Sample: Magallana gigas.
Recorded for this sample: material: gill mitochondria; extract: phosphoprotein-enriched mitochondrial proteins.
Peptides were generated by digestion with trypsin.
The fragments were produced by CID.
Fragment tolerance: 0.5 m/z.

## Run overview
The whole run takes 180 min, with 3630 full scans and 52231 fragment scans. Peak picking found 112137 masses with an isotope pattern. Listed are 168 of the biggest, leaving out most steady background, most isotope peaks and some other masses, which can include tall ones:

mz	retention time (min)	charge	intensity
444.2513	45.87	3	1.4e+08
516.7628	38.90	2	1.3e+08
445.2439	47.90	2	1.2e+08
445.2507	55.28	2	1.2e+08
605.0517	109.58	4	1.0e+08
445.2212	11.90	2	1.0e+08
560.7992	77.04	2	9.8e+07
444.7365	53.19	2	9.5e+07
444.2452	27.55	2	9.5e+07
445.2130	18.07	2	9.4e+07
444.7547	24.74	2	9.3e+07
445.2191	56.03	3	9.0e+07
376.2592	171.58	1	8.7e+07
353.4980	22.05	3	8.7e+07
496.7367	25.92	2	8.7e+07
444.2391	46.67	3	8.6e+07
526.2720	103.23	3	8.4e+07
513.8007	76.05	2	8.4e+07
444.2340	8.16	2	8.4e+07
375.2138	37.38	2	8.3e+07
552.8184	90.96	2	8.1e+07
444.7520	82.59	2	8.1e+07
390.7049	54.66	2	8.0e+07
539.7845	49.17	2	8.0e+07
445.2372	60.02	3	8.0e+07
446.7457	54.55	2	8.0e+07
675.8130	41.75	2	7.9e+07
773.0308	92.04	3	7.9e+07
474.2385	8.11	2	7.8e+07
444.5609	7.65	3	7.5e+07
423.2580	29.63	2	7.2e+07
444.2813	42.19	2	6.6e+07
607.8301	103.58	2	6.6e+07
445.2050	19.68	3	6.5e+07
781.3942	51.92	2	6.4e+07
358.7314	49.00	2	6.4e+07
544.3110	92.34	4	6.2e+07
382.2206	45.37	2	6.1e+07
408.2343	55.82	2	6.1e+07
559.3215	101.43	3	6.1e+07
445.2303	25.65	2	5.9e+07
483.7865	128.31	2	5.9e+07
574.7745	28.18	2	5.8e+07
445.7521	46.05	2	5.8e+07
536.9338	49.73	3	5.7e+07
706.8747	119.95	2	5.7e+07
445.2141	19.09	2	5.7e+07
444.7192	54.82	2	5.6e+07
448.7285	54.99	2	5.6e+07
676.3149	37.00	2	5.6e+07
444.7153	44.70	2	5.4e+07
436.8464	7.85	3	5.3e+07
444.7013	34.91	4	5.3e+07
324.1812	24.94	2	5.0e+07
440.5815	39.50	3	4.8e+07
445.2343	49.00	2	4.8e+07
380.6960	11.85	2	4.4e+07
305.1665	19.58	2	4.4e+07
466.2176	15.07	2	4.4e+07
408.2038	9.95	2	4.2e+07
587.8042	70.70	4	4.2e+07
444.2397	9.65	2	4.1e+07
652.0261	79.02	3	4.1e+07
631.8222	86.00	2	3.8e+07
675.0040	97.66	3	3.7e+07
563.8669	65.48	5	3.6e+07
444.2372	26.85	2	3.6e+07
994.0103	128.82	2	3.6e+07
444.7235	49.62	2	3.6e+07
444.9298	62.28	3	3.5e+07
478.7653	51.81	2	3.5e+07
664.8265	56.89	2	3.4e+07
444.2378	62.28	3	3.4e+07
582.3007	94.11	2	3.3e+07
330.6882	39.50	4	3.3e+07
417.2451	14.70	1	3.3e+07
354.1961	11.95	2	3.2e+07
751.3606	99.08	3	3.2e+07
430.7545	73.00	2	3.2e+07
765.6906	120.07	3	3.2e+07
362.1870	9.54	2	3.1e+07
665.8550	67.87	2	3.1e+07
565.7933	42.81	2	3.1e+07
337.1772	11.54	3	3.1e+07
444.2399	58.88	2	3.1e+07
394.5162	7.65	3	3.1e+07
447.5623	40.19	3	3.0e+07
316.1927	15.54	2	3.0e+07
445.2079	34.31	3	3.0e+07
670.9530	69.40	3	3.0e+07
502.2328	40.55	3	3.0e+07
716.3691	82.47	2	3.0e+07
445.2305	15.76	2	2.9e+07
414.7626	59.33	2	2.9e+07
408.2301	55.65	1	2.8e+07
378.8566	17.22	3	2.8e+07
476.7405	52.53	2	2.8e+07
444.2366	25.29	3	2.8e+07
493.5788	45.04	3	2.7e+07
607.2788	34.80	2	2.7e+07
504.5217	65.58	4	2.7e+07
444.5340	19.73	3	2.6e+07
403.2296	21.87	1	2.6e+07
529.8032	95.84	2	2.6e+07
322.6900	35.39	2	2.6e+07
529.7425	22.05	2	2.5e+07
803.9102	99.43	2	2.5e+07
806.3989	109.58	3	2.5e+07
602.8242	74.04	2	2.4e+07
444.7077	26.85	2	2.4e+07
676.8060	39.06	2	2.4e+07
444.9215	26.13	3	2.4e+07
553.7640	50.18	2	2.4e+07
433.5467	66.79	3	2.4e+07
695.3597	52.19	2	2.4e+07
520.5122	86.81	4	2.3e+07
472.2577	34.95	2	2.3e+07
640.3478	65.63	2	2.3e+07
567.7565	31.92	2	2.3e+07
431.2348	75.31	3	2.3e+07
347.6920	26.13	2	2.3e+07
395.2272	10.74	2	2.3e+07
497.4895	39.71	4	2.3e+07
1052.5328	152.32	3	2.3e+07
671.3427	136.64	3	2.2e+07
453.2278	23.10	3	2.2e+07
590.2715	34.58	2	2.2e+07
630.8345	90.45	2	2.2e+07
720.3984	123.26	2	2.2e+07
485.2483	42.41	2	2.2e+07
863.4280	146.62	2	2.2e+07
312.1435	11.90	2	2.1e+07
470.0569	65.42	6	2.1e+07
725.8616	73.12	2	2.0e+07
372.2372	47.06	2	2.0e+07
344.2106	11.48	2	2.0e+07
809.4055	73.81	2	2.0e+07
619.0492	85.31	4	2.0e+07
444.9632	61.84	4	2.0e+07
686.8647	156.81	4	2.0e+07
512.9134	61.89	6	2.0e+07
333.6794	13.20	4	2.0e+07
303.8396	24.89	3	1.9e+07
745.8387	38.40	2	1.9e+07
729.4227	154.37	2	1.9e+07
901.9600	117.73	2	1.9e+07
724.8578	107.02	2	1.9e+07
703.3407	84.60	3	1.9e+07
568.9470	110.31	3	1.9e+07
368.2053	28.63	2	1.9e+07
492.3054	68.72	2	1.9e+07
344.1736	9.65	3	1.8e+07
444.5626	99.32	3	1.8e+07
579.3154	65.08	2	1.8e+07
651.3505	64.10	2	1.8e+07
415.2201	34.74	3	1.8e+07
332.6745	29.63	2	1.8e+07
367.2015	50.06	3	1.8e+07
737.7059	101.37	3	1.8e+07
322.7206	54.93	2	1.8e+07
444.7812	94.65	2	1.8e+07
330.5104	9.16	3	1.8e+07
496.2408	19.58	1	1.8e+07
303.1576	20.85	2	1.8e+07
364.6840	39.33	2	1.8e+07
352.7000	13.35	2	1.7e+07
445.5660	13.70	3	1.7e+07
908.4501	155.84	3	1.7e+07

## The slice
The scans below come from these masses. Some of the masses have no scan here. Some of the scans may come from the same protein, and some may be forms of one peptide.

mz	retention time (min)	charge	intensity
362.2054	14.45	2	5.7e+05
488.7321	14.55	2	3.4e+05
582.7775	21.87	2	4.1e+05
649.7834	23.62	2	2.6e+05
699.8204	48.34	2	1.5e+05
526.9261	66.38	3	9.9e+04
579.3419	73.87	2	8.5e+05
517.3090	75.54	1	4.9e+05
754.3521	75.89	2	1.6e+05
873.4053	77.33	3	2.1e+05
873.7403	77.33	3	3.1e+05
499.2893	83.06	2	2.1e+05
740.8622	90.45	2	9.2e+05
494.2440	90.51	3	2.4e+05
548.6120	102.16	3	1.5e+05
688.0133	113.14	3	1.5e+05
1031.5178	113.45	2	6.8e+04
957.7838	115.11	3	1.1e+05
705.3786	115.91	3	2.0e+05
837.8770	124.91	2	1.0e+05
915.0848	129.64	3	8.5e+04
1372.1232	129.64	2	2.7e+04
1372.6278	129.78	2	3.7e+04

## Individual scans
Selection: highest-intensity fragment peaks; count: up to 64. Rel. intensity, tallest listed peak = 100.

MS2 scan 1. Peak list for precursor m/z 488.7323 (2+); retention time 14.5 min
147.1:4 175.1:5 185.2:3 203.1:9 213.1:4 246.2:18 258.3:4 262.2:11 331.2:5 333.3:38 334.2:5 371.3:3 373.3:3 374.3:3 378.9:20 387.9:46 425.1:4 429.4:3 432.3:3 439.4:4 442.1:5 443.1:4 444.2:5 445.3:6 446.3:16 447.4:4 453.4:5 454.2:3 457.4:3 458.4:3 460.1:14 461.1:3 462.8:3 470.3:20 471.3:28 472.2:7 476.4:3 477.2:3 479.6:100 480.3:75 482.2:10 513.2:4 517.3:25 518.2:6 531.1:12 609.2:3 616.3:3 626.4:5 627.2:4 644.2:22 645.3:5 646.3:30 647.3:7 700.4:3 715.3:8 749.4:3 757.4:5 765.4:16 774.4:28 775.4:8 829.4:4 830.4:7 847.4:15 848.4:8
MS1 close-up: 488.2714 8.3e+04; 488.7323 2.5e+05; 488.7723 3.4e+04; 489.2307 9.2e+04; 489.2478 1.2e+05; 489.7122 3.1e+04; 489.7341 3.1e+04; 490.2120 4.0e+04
Sequences that fit:
1) SDQEAIADK 0.99
Explained peaks: {"y1": 147.1, "a2": 175.1, "b2": 203.1, "y2": 262.2, "b3": 331.2, "y3": 333.3, "y7-H2O^2": 378.9, "y7^2": 387.9, "b4-H2O": 442.1, "y4": 446.3, "y4 isotope": 447.4, "b4": 460.1, "b4 isotope": 461.1, "precursor-H2O^2": 479.6, "b5-H2O": 513.2, "y5": 517.3, "y5 isotope": 518.2, "b5": 531.1, "b6": 644.2, "b6 isotope": 645.3, "y6": 646.3, "y6 isotope": 647.3, "b7": 715.3, "y7-NH3": 757.4, "y7": 774.4, "y7 isotope": 775.4, "b8": 830.4}

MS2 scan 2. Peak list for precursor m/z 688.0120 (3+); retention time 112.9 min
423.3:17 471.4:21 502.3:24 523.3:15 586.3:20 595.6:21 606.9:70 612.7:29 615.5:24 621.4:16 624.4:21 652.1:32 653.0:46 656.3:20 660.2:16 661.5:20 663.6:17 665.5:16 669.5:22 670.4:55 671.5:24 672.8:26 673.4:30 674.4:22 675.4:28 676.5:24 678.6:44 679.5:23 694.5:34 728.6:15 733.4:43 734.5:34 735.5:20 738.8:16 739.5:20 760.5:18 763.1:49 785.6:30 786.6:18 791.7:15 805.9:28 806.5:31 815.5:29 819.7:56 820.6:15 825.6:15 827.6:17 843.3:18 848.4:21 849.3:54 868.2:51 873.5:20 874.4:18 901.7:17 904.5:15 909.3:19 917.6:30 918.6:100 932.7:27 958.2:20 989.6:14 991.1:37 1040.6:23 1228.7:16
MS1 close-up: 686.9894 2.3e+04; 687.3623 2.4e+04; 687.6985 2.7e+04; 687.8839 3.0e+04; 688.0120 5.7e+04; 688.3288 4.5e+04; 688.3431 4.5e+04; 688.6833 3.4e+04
Sequences that fit:
1) LLPGDVGYGVETQFDPQAR 0.90
Explained peaks: {"y4": 471.4, "y5": 586.3, "y11^2 or a7": 624.4, "b13^2": 665.5, "y6": 733.4, "b8": 815.5, "y17^2": 918.6}

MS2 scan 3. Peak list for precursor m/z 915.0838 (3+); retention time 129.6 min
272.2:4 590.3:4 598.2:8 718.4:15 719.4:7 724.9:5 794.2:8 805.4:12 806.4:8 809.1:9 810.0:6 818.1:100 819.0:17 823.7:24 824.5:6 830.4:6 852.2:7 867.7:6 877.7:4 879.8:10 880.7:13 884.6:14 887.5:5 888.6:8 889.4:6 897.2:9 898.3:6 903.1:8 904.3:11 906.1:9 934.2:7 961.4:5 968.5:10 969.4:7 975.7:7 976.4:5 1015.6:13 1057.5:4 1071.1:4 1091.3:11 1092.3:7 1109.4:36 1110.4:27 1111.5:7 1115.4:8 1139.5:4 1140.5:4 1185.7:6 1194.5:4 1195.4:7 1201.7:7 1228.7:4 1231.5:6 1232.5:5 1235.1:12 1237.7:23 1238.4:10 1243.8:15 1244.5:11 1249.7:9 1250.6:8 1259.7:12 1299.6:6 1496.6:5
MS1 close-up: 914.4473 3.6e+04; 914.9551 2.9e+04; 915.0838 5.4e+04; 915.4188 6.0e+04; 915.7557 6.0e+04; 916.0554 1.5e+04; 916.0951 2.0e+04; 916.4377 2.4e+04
Sequences that fit:
1) DAAPEFYDTVPTTGYFYSGANTEVK 0.90
Explained peaks: {"y5": 590.3, "y7": 718.4, "y7 isotope": 719.4, "b7": 794.2, "y8": 805.4, "y8 isotope": 806.4, "y15-H2O^2": 809.1, "y15^2": 818.1, "y16^2": 867.7, "b16^2": 888.6, "y9": 968.5, "y9 isotope": 969.4, "y18^2": 975.7, "b10": 1109.4, "b10 isotope": 1110.4, "y10": 1115.4, "y21^2": 1195.4, "y22^2": 1243.8, "b23^2": 1249.7}

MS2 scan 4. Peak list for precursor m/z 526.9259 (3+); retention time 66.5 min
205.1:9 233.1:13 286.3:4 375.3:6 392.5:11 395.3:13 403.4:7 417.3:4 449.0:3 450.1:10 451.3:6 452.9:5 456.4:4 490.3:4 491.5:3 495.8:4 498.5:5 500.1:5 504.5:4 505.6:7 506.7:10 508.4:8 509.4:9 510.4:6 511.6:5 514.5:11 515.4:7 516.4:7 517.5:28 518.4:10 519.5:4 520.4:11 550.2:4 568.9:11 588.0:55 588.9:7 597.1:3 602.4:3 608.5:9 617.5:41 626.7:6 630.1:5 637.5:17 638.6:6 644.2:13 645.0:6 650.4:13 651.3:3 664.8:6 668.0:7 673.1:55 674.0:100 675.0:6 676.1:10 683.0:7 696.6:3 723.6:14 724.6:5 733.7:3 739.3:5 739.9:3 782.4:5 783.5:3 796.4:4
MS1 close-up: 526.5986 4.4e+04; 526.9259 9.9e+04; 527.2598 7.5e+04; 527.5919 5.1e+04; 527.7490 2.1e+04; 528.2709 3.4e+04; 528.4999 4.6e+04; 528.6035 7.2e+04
Sequences that fit:
1) TMIPHSYVSIEC[Propionamide]K 0.65
Explained peaks: {"a2": 205.1, "b2": 233.1, "y6^2": 375.3, "y3": 450.1, "y9^2": 568.9, "y10-H2O^2": 608.5, "y10^2": 617.5, "y5": 650.4, "y5 isotope": 651.3, "y11^2": 674.0}

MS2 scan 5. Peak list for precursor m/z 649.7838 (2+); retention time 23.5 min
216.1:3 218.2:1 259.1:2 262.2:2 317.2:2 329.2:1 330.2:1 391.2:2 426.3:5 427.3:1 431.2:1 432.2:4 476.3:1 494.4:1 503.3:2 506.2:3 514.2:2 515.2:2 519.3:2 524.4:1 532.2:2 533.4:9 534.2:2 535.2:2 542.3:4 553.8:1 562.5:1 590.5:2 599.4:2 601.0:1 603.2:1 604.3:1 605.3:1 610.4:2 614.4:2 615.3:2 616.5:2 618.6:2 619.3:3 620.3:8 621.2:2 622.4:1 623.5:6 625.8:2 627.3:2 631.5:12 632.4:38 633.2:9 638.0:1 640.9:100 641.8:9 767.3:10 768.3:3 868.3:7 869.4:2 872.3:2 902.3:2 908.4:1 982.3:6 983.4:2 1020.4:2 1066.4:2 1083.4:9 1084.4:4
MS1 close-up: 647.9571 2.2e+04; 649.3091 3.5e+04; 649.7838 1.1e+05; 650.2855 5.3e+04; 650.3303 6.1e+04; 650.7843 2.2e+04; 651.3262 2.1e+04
Sequences that fit:
1) TNTNTFNDESR 0.99
Explained peaks: {"b2": 216.1, "y2": 262.2, "y4": 506.2, "b5-H2O": 514.2, "b5": 532.2, "y9-H2O^2": 533.4, "y9^2": 542.3, "y5": 620.3, "y5 isotope": 621.2, "precursor-H2O^2": 640.9, "y6": 767.3, "y6 isotope": 768.3, "y7": 868.3, "y7 isotope": 869.4, "y8": 982.3, "y8 isotope": 983.4, "y9": 1083.4, "y9 isotope": 1084.4}

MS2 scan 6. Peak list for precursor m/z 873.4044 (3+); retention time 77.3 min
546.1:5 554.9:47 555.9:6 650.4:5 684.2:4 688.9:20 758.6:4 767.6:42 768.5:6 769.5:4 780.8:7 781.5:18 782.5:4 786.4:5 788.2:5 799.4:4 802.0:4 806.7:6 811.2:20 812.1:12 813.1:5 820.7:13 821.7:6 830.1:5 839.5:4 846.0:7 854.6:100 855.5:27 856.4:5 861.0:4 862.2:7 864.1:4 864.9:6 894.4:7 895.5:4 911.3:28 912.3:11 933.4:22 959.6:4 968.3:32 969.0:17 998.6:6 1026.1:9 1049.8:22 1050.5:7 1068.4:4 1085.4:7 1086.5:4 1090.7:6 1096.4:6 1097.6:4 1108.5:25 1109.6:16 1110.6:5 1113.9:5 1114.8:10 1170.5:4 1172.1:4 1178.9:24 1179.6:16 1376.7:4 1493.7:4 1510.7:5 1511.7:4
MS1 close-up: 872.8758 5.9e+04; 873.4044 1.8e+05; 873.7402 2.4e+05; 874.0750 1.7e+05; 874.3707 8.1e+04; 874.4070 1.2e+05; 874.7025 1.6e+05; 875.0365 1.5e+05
Sequences that fit:
1) MMEEYNISSPQTVPATGPHGMVNK 0.90
Explained peaks: {"y11^2": 554.9, "b5": 684.2, "y15^2": 767.6, "y16^2": 811.2, "y8": 839.5, "y17^2": 854.6, "b7 or y18^2": 911.3, "y19^2": 968.3, "y20^2": 1049.8, "b9-NH3": 1068.4, "b9": 1085.4, "b9 isotope": 1086.5, "y11": 1108.5, "y11 isotope": 1109.6, "y21^2": 1113.9, "y22^2": 1178.9, "b22^2": 1179.6, "b13": 1510.7, "b13 isotope": 1511.7}

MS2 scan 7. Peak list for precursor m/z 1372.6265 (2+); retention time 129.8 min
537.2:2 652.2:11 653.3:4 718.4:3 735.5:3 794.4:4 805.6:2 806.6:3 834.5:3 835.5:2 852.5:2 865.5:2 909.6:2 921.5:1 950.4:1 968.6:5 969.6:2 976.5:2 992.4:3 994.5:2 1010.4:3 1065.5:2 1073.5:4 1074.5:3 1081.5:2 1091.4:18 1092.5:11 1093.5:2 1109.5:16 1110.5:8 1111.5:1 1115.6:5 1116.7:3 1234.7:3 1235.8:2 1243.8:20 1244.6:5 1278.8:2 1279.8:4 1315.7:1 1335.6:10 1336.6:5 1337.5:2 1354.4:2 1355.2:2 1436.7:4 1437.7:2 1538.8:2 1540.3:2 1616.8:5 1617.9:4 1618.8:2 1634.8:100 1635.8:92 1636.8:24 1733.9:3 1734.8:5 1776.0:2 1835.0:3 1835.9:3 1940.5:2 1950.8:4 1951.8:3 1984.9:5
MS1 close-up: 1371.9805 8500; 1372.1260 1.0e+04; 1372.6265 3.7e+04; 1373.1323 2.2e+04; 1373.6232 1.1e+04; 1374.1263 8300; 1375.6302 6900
Sequences that fit:
1) DAAPEFYDTVPTTGYFYSGANTEVK selected as M+1 0.99
Explained peaks: {"y7": 718.4, "b7": 794.4, "y8": 805.6, "y9": 968.6, "y9 isotope": 969.6, "b9-H2O": 992.4, "b9": 1010.4, "b10-H2O": 1091.4, "b10-H2O isotope": 1092.5, "b10": 1109.5, "b10 isotope": 1110.5, "y10": 1115.6, "y10 isotope": 1116.7, "y22-H2O^2": 1234.7, "y22^2": 1243.8, "y12": 1335.6, "y12 isotope": 1336.6, "y13": 1436.7, "y13 isotope": 1437.7, "y15-H2O": 1616.8, "y15-H2O isotope": 1617.9, "y15": 1634.8, "y15 isotope": 1635.8, "y16": 1733.9, "y17": 1835.0, "y17 isotope": 1835.9}

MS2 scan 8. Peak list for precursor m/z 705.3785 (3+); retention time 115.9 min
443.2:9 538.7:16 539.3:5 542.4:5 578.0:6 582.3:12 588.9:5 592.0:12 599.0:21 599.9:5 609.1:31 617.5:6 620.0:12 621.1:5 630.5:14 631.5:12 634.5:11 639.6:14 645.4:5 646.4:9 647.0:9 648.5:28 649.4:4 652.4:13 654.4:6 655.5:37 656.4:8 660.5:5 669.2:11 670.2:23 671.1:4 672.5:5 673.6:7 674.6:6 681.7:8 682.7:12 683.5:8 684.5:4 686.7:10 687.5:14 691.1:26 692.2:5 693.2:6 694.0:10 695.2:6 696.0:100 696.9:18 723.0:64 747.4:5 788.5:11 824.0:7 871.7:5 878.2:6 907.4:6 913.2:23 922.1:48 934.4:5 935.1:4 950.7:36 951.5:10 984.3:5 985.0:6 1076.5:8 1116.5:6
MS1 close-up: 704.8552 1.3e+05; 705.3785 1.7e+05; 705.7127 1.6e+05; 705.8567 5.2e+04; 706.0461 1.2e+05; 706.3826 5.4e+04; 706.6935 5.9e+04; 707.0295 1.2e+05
Sequences that fit:
1) ASIPVAMPALSPTMTEGTIVK 0.99
Explained peaks: {"y4-NH3": 443.2, "y10^2": 538.7, "b6": 539.3, "y11^2": 582.3, "y6": 646.4, "b7-H2O": 652.4, "b7": 670.2, "b7 isotope": 671.1, "y14^2": 723.0, "y7": 747.4, "y15^2": 788.5, "y16^2": 824.0, "y18-H2O^2": 913.2, "y18^2": 922.1, "b19^2": 935.1, "y10": 1076.5}

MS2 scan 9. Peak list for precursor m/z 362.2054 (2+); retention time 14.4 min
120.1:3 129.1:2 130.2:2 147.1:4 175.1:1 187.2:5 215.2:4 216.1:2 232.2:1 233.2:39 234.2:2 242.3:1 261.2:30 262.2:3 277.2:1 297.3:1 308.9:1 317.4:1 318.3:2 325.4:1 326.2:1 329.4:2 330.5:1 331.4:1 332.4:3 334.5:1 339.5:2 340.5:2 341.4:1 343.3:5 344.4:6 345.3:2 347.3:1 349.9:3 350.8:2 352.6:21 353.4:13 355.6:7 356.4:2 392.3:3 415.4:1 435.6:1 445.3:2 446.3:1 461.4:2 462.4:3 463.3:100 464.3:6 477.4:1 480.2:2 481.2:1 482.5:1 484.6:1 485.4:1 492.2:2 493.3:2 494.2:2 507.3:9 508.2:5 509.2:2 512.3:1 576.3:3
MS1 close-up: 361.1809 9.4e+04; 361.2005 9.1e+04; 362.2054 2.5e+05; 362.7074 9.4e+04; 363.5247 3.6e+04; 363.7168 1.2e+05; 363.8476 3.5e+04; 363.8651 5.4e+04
Sequences that fit:
1) FIASGTK 0.85
Explained peaks: {"y1": 147.1, "a2": 233.2, "b2": 261.2, "b3": 332.4, "y4": 392.3, "y5": 463.3, "y5 isotope": 464.3, "y6": 576.3}

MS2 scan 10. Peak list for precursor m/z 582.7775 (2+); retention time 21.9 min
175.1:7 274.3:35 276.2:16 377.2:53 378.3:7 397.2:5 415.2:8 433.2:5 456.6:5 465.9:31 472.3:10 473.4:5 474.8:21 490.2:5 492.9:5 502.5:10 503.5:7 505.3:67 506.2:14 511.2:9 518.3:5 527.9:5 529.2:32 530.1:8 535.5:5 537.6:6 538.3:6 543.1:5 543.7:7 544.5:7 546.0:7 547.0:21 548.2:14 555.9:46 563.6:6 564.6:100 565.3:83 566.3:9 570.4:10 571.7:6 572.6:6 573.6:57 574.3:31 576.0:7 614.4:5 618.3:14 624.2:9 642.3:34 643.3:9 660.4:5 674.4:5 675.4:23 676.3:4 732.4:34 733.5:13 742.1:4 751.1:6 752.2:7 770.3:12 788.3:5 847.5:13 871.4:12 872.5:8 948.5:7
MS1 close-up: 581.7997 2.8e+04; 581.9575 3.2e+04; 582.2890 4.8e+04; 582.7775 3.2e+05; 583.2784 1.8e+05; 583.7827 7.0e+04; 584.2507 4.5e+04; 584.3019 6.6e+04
Sequences that fit:
1) ESTDGGLQTTR 0.99
Explained peaks: {"y1": 175.1, "y2": 276.2, "y3": 377.2, "y3 isotope": 378.3, "b4-H2O": 415.2, "b4": 433.2, "b5-H2O": 472.3, "y9^2": 474.8, "b5": 490.2, "y4": 505.3, "y4 isotope": 506.2, "y10^2": 518.3, "b6-H2O": 529.2, "b6-H2O isotope": 530.1, "precursor-H2O^2": 573.6, "y5": 618.3, "b7-H2O": 642.3, "b7-H2O isotope": 643.3, "b7": 660.4, "y6": 675.4, "y6 isotope": 676.3, "y7": 732.4, "y7 isotope": 733.5, "b8-H2O": 770.3, "b8": 788.3, "y8": 847.5, "b9-H2O": 871.4, "y9": 948.5}

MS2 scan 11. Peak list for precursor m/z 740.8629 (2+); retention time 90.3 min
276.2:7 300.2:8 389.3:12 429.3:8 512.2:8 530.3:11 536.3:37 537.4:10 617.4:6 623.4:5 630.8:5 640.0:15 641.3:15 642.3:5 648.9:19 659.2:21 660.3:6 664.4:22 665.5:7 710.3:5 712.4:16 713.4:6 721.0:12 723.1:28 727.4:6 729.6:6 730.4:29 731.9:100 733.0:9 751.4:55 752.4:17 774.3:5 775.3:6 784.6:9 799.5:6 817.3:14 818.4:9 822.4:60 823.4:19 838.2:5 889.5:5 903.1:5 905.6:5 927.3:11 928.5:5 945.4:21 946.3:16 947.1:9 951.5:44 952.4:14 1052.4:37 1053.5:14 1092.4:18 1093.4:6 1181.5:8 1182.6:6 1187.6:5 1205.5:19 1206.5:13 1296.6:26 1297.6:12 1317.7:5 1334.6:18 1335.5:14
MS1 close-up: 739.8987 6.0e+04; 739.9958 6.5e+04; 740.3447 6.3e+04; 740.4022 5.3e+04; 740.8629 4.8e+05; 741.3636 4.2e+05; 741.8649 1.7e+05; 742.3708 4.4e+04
Sequences that fit:
1) AIDETEASQFLEK 0.99
Explained peaks: {"y2": 276.2, "b3": 300.2, "y3": 389.3, "b4": 429.3, "b5-H2O": 512.2, "b5": 530.3, "y4": 536.3, "y4 isotope": 537.4, "b6-H2O": 641.3, "y11^2": 648.9, "b6": 659.2, "b6 isotope": 660.3, "y5": 664.4, "y5 isotope": 665.5, "b7": 730.4, "precursor-H2O^2": 731.9, "y6": 751.4, "y6 isotope": 752.4, "b8-H2O": 799.5, "b8": 817.3, "b8 isotope": 818.4, "y7": 822.4, "y7 isotope": 823.4, "b9-H2O": 927.3, "b9": 945.4, "b9 isotope": 946.3, "y8": 951.5, "y8 isotope": 952.4, "y9": 1052.4, "y9 isotope": 1053.5, "b10": 1092.4, "b10 isotope": 1093.4, "y10": 1181.5, "y10 isotope": 1182.6, "b11-H2O": 1187.6, "b11": 1205.5, "b11 isotope": 1206.5, "y11": 1296.6, "y11 isotope": 1297.6, "b12-NH3": 1317.7, "b12": 1334.6, "b12 isotope": 1335.5}

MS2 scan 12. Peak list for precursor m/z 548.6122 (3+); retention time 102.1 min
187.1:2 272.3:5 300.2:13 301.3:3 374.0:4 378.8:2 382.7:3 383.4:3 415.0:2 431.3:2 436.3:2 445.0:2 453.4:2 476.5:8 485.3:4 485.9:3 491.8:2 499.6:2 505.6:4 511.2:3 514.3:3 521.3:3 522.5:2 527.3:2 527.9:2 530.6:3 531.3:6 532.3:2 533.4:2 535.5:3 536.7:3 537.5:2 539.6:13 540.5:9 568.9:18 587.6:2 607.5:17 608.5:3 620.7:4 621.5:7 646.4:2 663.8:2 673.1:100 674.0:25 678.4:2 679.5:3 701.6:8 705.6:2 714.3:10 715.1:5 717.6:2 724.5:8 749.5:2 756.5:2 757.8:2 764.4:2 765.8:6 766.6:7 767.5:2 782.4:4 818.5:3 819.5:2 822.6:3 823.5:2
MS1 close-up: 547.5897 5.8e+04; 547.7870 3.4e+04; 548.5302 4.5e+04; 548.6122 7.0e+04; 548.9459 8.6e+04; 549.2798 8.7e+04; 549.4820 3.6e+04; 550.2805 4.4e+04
Sequences that fit:
1) LWMDEGRPLEELR 0.70
Explained peaks: {"a2": 272.3, "b2": 300.2, "b3": 431.3, "y10^2": 607.5, "y11^2": 673.1, "b6-H2O": 714.3, "b6-H2O isotope": 715.1, "y6": 756.5}

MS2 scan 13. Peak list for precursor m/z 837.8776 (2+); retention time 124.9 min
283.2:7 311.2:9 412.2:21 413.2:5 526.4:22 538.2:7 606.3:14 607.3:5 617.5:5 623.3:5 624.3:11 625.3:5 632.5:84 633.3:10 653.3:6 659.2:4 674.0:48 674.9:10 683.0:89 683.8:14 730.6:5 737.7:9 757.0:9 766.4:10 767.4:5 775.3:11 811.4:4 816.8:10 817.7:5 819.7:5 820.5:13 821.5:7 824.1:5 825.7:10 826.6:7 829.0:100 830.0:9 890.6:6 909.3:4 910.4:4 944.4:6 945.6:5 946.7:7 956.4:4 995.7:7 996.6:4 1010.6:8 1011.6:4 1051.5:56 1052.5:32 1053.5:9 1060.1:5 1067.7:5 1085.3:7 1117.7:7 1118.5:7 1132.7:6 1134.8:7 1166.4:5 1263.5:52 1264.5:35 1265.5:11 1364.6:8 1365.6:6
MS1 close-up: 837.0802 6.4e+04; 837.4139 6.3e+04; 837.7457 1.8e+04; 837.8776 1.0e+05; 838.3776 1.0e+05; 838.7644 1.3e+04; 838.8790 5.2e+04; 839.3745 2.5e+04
Sequences that fit:
1) FYTPDPGMLDEFSR 0.99
Explained peaks: {"a2": 283.2, "b2": 311.2, "b3": 412.2, "b3 isotope": 413.2, "y9^2": 526.4, "y4": 538.2, "b5-H2O": 606.3, "b5": 624.3, "b5 isotope": 625.3, "y11^2": 632.5, "y5": 653.3, "y12-H2O^2": 674.0, "y12^2": 683.0, "y6": 766.4, "y6 isotope": 767.4, "precursor-H2O^2": 829.0, "b8": 909.3, "y9": 1051.5, "y9 isotope": 1052.5, "y10": 1166.4, "y11": 1263.5, "y11 isotope": 1264.5, "y12": 1364.6, "y12 isotope": 1365.6}

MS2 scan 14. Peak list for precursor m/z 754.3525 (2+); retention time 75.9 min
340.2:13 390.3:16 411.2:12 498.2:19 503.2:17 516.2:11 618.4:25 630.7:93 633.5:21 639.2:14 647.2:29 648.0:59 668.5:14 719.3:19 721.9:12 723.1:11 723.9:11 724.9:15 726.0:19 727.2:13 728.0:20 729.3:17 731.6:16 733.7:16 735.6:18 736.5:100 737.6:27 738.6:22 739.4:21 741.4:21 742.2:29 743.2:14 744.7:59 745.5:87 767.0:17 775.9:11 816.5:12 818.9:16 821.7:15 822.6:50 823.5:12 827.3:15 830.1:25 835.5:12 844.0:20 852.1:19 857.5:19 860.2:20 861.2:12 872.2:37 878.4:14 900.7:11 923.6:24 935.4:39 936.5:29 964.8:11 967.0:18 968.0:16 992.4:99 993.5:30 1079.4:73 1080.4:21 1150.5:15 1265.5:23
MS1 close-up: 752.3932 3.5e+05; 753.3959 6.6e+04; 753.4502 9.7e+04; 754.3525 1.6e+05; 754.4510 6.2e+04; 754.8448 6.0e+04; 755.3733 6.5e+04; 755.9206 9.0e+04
Sequences that fit:
1) EIDASGGEMDISGVK 0.99
Explained peaks: {"b3-H2O": 340.2, "y4": 390.3, "b4-H2O": 411.2, "b5-H2O": 498.2, "y5": 503.2, "b5": 516.2, "y6": 618.4, "y13^2": 633.5, "b8-H2O": 741.4, "precursor-H2O^2": 745.5, "y8": 878.4, "y9": 935.4, "y9 isotope": 936.5, "y10": 992.4, "y10 isotope": 993.5, "y11": 1079.4, "y11 isotope": 1080.4, "y12": 1150.5, "y13": 1265.5}

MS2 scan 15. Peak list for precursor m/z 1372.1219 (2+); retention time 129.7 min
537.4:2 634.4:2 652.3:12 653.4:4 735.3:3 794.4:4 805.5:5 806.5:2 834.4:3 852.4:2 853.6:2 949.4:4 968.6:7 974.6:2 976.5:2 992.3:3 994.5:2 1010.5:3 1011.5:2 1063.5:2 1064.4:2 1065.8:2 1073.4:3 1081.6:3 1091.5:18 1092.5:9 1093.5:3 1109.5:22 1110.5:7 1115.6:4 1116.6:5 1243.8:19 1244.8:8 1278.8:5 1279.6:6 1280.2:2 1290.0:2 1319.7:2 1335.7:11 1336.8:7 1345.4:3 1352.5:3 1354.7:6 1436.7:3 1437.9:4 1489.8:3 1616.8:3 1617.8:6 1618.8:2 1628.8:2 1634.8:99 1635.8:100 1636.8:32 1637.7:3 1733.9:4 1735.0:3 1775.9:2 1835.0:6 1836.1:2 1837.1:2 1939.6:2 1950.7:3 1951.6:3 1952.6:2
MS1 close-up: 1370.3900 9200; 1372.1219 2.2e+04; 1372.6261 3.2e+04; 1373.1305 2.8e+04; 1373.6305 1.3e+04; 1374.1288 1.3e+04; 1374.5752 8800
Same neutral mass as scan 3, in a different charge state and at about the same time. Recurring here: that scan's b7, b10, y8, y9, y10 and y22^2.
Sequences that fit:
1) DAAPEFYDTVPTTGYFYSGANTEVK 0.90
Explained peaks: {"b7": 794.4, "y8": 805.5, "y8 isotope": 806.5, "y9": 968.6, "b9-H2O": 992.3, "b9": 1010.5, "b9 isotope": 1011.5, "a10": 1081.6, "b10-H2O": 1091.5, "b10-H2O isotope": 1092.5, "b10": 1109.5, "b10 isotope": 1110.5, "y10": 1115.6, "y22^2": 1243.8, "y11": 1278.8, "y12": 1335.7, "y12 isotope": 1336.8, "y13": 1436.7, "y15-H2O": 1616.8, "y15-NH3": 1617.8, "y15-NH3 isotope": 1618.8, "b15": 1628.8, "y15": 1634.8, "y15 isotope": 1635.8, "y16": 1733.9, "y16 isotope": 1735.0, "b16": 1775.9, "y17": 1835.0, "y17 isotope": 1836.1}

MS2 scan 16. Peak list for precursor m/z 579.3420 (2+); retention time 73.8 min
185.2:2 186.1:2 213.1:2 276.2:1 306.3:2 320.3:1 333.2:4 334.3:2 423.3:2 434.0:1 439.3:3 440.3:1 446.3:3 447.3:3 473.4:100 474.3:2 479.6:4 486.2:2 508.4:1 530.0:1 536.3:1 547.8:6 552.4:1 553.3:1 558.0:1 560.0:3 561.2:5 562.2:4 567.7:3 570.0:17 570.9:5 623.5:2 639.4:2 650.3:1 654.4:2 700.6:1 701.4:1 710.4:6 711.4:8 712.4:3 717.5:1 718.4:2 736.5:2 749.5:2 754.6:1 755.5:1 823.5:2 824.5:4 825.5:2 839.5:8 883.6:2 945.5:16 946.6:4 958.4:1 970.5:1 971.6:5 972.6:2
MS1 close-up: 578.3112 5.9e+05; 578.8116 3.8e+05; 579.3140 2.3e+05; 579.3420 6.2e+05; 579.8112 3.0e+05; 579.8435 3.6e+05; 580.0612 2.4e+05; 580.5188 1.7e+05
Sequences that fit:
1) VLPVVDTSSIK 0.80
Explained peaks: {"b2": 213.1, "y9^2": 473.4, "precursor-H2O^2": 570.0, "y9": 945.5, "y9 isotope": 946.6}

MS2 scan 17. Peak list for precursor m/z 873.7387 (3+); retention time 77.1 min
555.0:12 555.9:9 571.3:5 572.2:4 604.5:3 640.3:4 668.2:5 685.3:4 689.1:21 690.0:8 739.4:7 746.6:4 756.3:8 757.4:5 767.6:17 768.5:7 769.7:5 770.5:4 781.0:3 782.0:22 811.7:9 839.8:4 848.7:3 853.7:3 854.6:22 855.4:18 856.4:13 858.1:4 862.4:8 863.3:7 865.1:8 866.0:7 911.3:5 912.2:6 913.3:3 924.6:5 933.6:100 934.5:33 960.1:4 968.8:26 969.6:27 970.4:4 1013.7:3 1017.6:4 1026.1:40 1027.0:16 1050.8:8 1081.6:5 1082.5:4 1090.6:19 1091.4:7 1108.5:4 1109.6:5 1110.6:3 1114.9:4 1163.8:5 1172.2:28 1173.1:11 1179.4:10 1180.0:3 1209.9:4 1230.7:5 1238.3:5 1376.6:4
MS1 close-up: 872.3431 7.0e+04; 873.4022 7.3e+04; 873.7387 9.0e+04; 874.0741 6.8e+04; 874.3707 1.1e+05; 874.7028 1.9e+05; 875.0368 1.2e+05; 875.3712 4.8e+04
Relative to scan 6, the neutral mass is about 1.00 Da heavier. Recurring here: that scan's b22^2, y11, y11^2, y15^2, y17^2, y19^2 and y22^2.
Sequences that fit:
1) MMEEYN[Deamidated]ISSPQTVPATGPHGMVNK 0.55
2) MMEEYNISSPQ[Deamidated]TVPATGPHGMVNK 0.20
3) MMEEYNISSPQTVPATGPHGMVNK selected as M+1 0.10
Explained peaks, assuming the first: {"y11^2": 555.0, "y12^2": 604.5, "y6": 685.3, "b13^2": 756.3, "y15^2": 767.6, "y17^2": 854.6, "y19^2": 968.8, "y11-H2O": 1090.6, "y11-H2O isotope": 1091.4, "y11": 1108.5, "y22^2": 1179.4, "b22^2": 1180.0}

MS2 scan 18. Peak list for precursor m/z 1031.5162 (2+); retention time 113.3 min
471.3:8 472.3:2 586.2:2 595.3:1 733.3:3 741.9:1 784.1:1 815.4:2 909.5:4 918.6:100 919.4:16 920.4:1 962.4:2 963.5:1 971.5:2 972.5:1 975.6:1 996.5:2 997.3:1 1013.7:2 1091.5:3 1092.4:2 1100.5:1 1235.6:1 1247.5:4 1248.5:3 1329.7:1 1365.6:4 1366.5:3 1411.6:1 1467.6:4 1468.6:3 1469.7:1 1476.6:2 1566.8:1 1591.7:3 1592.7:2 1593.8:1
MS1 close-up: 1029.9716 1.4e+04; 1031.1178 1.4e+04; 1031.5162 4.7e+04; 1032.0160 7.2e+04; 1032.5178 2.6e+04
The same neutral mass as scan 2, in a different charge state and at about the same time. Shared peaks include that scan's b8, y4, y5, y6 and y17^2.
Sequences that fit:
1) LLPGDVGYGVETQFDPQAR 0.99
Explained peaks: {"y4": 471.3, "y4 isotope": 472.3, "y5": 586.2, "b6": 595.3, "y6": 733.3, "b8": 815.4, "y17-H2O^2": 909.5, "y17^2": 918.6, "y8": 962.4, "y8 isotope": 963.5, "y9": 1091.5, "y9 isotope": 1092.4, "b11": 1100.5, "y11": 1247.5, "y11 isotope": 1248.5, "b13": 1329.7, "y13": 1467.6, "y13 isotope": 1468.6, "b14": 1476.6, "b15": 1591.7, "b15 isotope": 1592.7}

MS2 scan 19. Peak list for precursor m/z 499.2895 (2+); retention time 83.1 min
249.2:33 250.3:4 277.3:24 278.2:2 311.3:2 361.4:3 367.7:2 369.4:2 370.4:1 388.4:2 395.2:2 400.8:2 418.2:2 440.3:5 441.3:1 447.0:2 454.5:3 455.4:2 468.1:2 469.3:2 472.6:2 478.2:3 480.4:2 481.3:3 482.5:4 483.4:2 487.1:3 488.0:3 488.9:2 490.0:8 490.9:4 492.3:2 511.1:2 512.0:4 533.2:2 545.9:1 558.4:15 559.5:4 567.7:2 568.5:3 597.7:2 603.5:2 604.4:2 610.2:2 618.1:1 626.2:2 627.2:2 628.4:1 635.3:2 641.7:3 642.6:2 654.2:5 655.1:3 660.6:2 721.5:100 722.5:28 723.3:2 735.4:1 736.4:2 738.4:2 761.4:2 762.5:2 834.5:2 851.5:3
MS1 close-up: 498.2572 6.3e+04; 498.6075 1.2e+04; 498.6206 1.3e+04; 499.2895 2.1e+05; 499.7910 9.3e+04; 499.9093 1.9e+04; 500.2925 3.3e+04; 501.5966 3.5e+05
Sequences that fit:
1) YLYGLQIK 0.80
Explained peaks: {"a2": 249.2, "b2": 277.3, "y3": 388.4, "b3": 440.3, "b3 isotope": 441.3, "y5": 558.4, "y5 isotope": 559.5, "y6": 721.5, "y6 isotope": 722.5, "b7": 851.5}

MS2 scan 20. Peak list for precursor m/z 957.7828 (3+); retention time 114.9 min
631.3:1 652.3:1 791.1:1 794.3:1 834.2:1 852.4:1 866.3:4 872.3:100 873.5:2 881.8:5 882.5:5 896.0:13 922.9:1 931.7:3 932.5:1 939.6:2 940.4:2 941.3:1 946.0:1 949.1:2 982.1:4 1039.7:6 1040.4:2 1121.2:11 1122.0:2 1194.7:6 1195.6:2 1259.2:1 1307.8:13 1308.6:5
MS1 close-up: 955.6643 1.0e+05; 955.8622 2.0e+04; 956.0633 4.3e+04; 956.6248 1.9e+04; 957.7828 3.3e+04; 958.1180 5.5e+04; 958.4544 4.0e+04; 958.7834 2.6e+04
Against scan 3, this peptide measures about 128.10 Da heavier. Shifted by that mass, divided by the ion's charge: that scan's y15^2 to 881.8 (y16^2 here), y16^2 to 931.7 (y17^2 here), y18^2 to 1039.7 (y19^2 here), y22^2 to 1307.8 (y23^2 here).
Sequences that fit:
1) DAAPEFYDTVPTTGYFYSGANTEVKK 0.90
Explained peaks: {"y23^3": 872.3, "y16^2": 881.8, "y24^3": 896.0, "y17^2": 931.7, "y18^2": 982.1, "y19^2": 1039.7, "y20^2": 1121.2, "y21^2": 1194.7, "y23^2": 1307.8}

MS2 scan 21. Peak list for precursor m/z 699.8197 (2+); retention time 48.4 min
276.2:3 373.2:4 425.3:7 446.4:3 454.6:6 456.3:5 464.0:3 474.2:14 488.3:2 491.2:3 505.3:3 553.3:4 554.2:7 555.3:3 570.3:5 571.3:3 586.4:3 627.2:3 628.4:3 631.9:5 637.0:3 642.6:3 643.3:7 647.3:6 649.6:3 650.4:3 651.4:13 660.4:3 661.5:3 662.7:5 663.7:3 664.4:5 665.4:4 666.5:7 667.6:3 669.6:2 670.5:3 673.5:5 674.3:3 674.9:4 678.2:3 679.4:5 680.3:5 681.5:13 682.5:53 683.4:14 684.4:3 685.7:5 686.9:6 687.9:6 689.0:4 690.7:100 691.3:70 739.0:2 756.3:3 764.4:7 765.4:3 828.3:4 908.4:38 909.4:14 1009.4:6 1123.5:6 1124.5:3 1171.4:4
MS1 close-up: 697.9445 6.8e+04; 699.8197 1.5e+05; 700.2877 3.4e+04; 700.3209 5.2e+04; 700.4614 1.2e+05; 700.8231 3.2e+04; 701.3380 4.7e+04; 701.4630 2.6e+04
Sequences that fit:
1) QFNTPQEEYSR 0.99
Explained peaks: {"b2": 276.2, "b3-NH3": 373.2, "y3": 425.3, "b4-NH3": 474.2, "b4": 491.2, "y8^2": 505.3, "y4": 554.2, "y4 isotope": 555.3, "b5-H2O": 570.3, "precursor-H2O^2": 690.7, "b7-NH3": 828.3, "y7": 908.4, "y7 isotope": 909.4, "y8": 1009.4, "y9": 1123.5, "y9 isotope": 1124.5}

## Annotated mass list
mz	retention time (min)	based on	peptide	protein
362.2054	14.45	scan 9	FIASGTK	Dihydrolipoamide acetyltransferase component of pyruvate dehydrogenase complex (A0A8W8NHE3)
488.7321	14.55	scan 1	SDQEAIADK	Essential for reactive oxygen species protein (A0A8W8NYL8)
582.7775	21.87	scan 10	ESTDGGLQTTR	PDZ and LIM domain protein 5 (K1PN96)
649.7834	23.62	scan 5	TNTNTFNDESR	PDZ and LIM domain protein 5 (K1PN96)
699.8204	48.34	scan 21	QFNTPQEEYSR	PDZ and LIM domain protein 5 (K1PN96)
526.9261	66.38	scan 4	TMIPHSYVSIEC[Propionamide]K (uncertain)	Dihydrolipoamide acetyltransferase component of pyruvate dehydrogenase complex (A0A8W8NHE3), if the peptide is right
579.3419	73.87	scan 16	VLPVVDTSSIK (uncertain)	GPR158/179 extracellular domain-containing protein (A0A8W8KKY4), if the peptide is right
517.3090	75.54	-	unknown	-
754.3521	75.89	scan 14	EIDASGGEMDISGVK	Netrin receptor UNC5 (A0A8W8HPQ5)
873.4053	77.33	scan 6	MMEEYNISSPQTVPATGPHGMVNK	Dihydrolipoamide acetyltransferase component of pyruvate dehydrogenase complex (A0A8W8NHE3)
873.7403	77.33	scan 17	MMEEYN[Deamidated]ISSPQTVPATGPHGMVNK (modification uncertain)	Dihydrolipoamide acetyltransferase component of pyruvate dehydrogenase complex (A0A8W8NHE3)
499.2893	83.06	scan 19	YLYGLQIK (uncertain)	FERM domain-containing protein (A0A8W8IGR8), if the peptide is right
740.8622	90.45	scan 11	AIDETEASQFLEK	Dihydrolipoamide acetyltransferase component of pyruvate dehydrogenase complex (A0A8W8NHE3)
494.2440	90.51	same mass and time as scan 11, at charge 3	AIDETEASQFLEK	Dihydrolipoamide acetyltransferase component of pyruvate dehydrogenase complex (A0A8W8NHE3)
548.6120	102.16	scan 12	LWMDEGRPLEELR (uncertain)	Netrin receptor UNC5 (A0A8W8HPQ5), if the peptide is right
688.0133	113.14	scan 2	LLPGDVGYGVETQFDPQAR	GPR158/179 extracellular domain-containing protein (A0A8W8KKY4)
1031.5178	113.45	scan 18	LLPGDVGYGVETQFDPQAR	GPR158/179 extracellular domain-containing protein (A0A8W8KKY4)
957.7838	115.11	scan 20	DAAPEFYDTVPTTGYFYSGANTEVKK	PID domain-containing protein (A0A8W8K5I0)
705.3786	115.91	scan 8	ASIPVAMPALSPTMTEGTIVK	Dihydrolipoamide acetyltransferase component of pyruvate dehydrogenase complex (A0A8W8NHE3)
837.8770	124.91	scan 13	FYTPDPGMLDEFSR	FERM domain-containing protein (A0A8W8IGR8)
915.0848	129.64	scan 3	DAAPEFYDTVPTTGYFYSGANTEVK	PID domain-containing protein (A0A8W8K5I0)
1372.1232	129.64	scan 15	DAAPEFYDTVPTTGYFYSGANTEVK	PID domain-containing protein (A0A8W8K5I0)
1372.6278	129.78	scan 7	DAAPEFYDTVPTTGYFYSGANTEVK selected as M+1	PID domain-containing protein (A0A8W8K5I0)

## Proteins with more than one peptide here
- Scans 3, 7, 15 and 20: 2 peptides of PID domain-containing protein (A0A8W8K5I0, Magallana gigas). These scans cover residues 289-314 of its 669 residues.
- Scans 5, 10 and 21: 3 peptides of PDZ and LIM domain protein 5 (CGI_10019365, K1PN96, Magallana gigas). These scans cover residues 149-181 of its 257 residues.
- Scans 6, 8, 9, 11 and 17: 4 peptides of Dihydrolipoamide acetyltransferase component of pyruvate dehydrogenase complex (A0A8W8NHE3, Magallana gigas). These scans cover residues 48-68, 174-197, 299-305 and 449-461 of its 474 residues. Scan 4 may belong here too.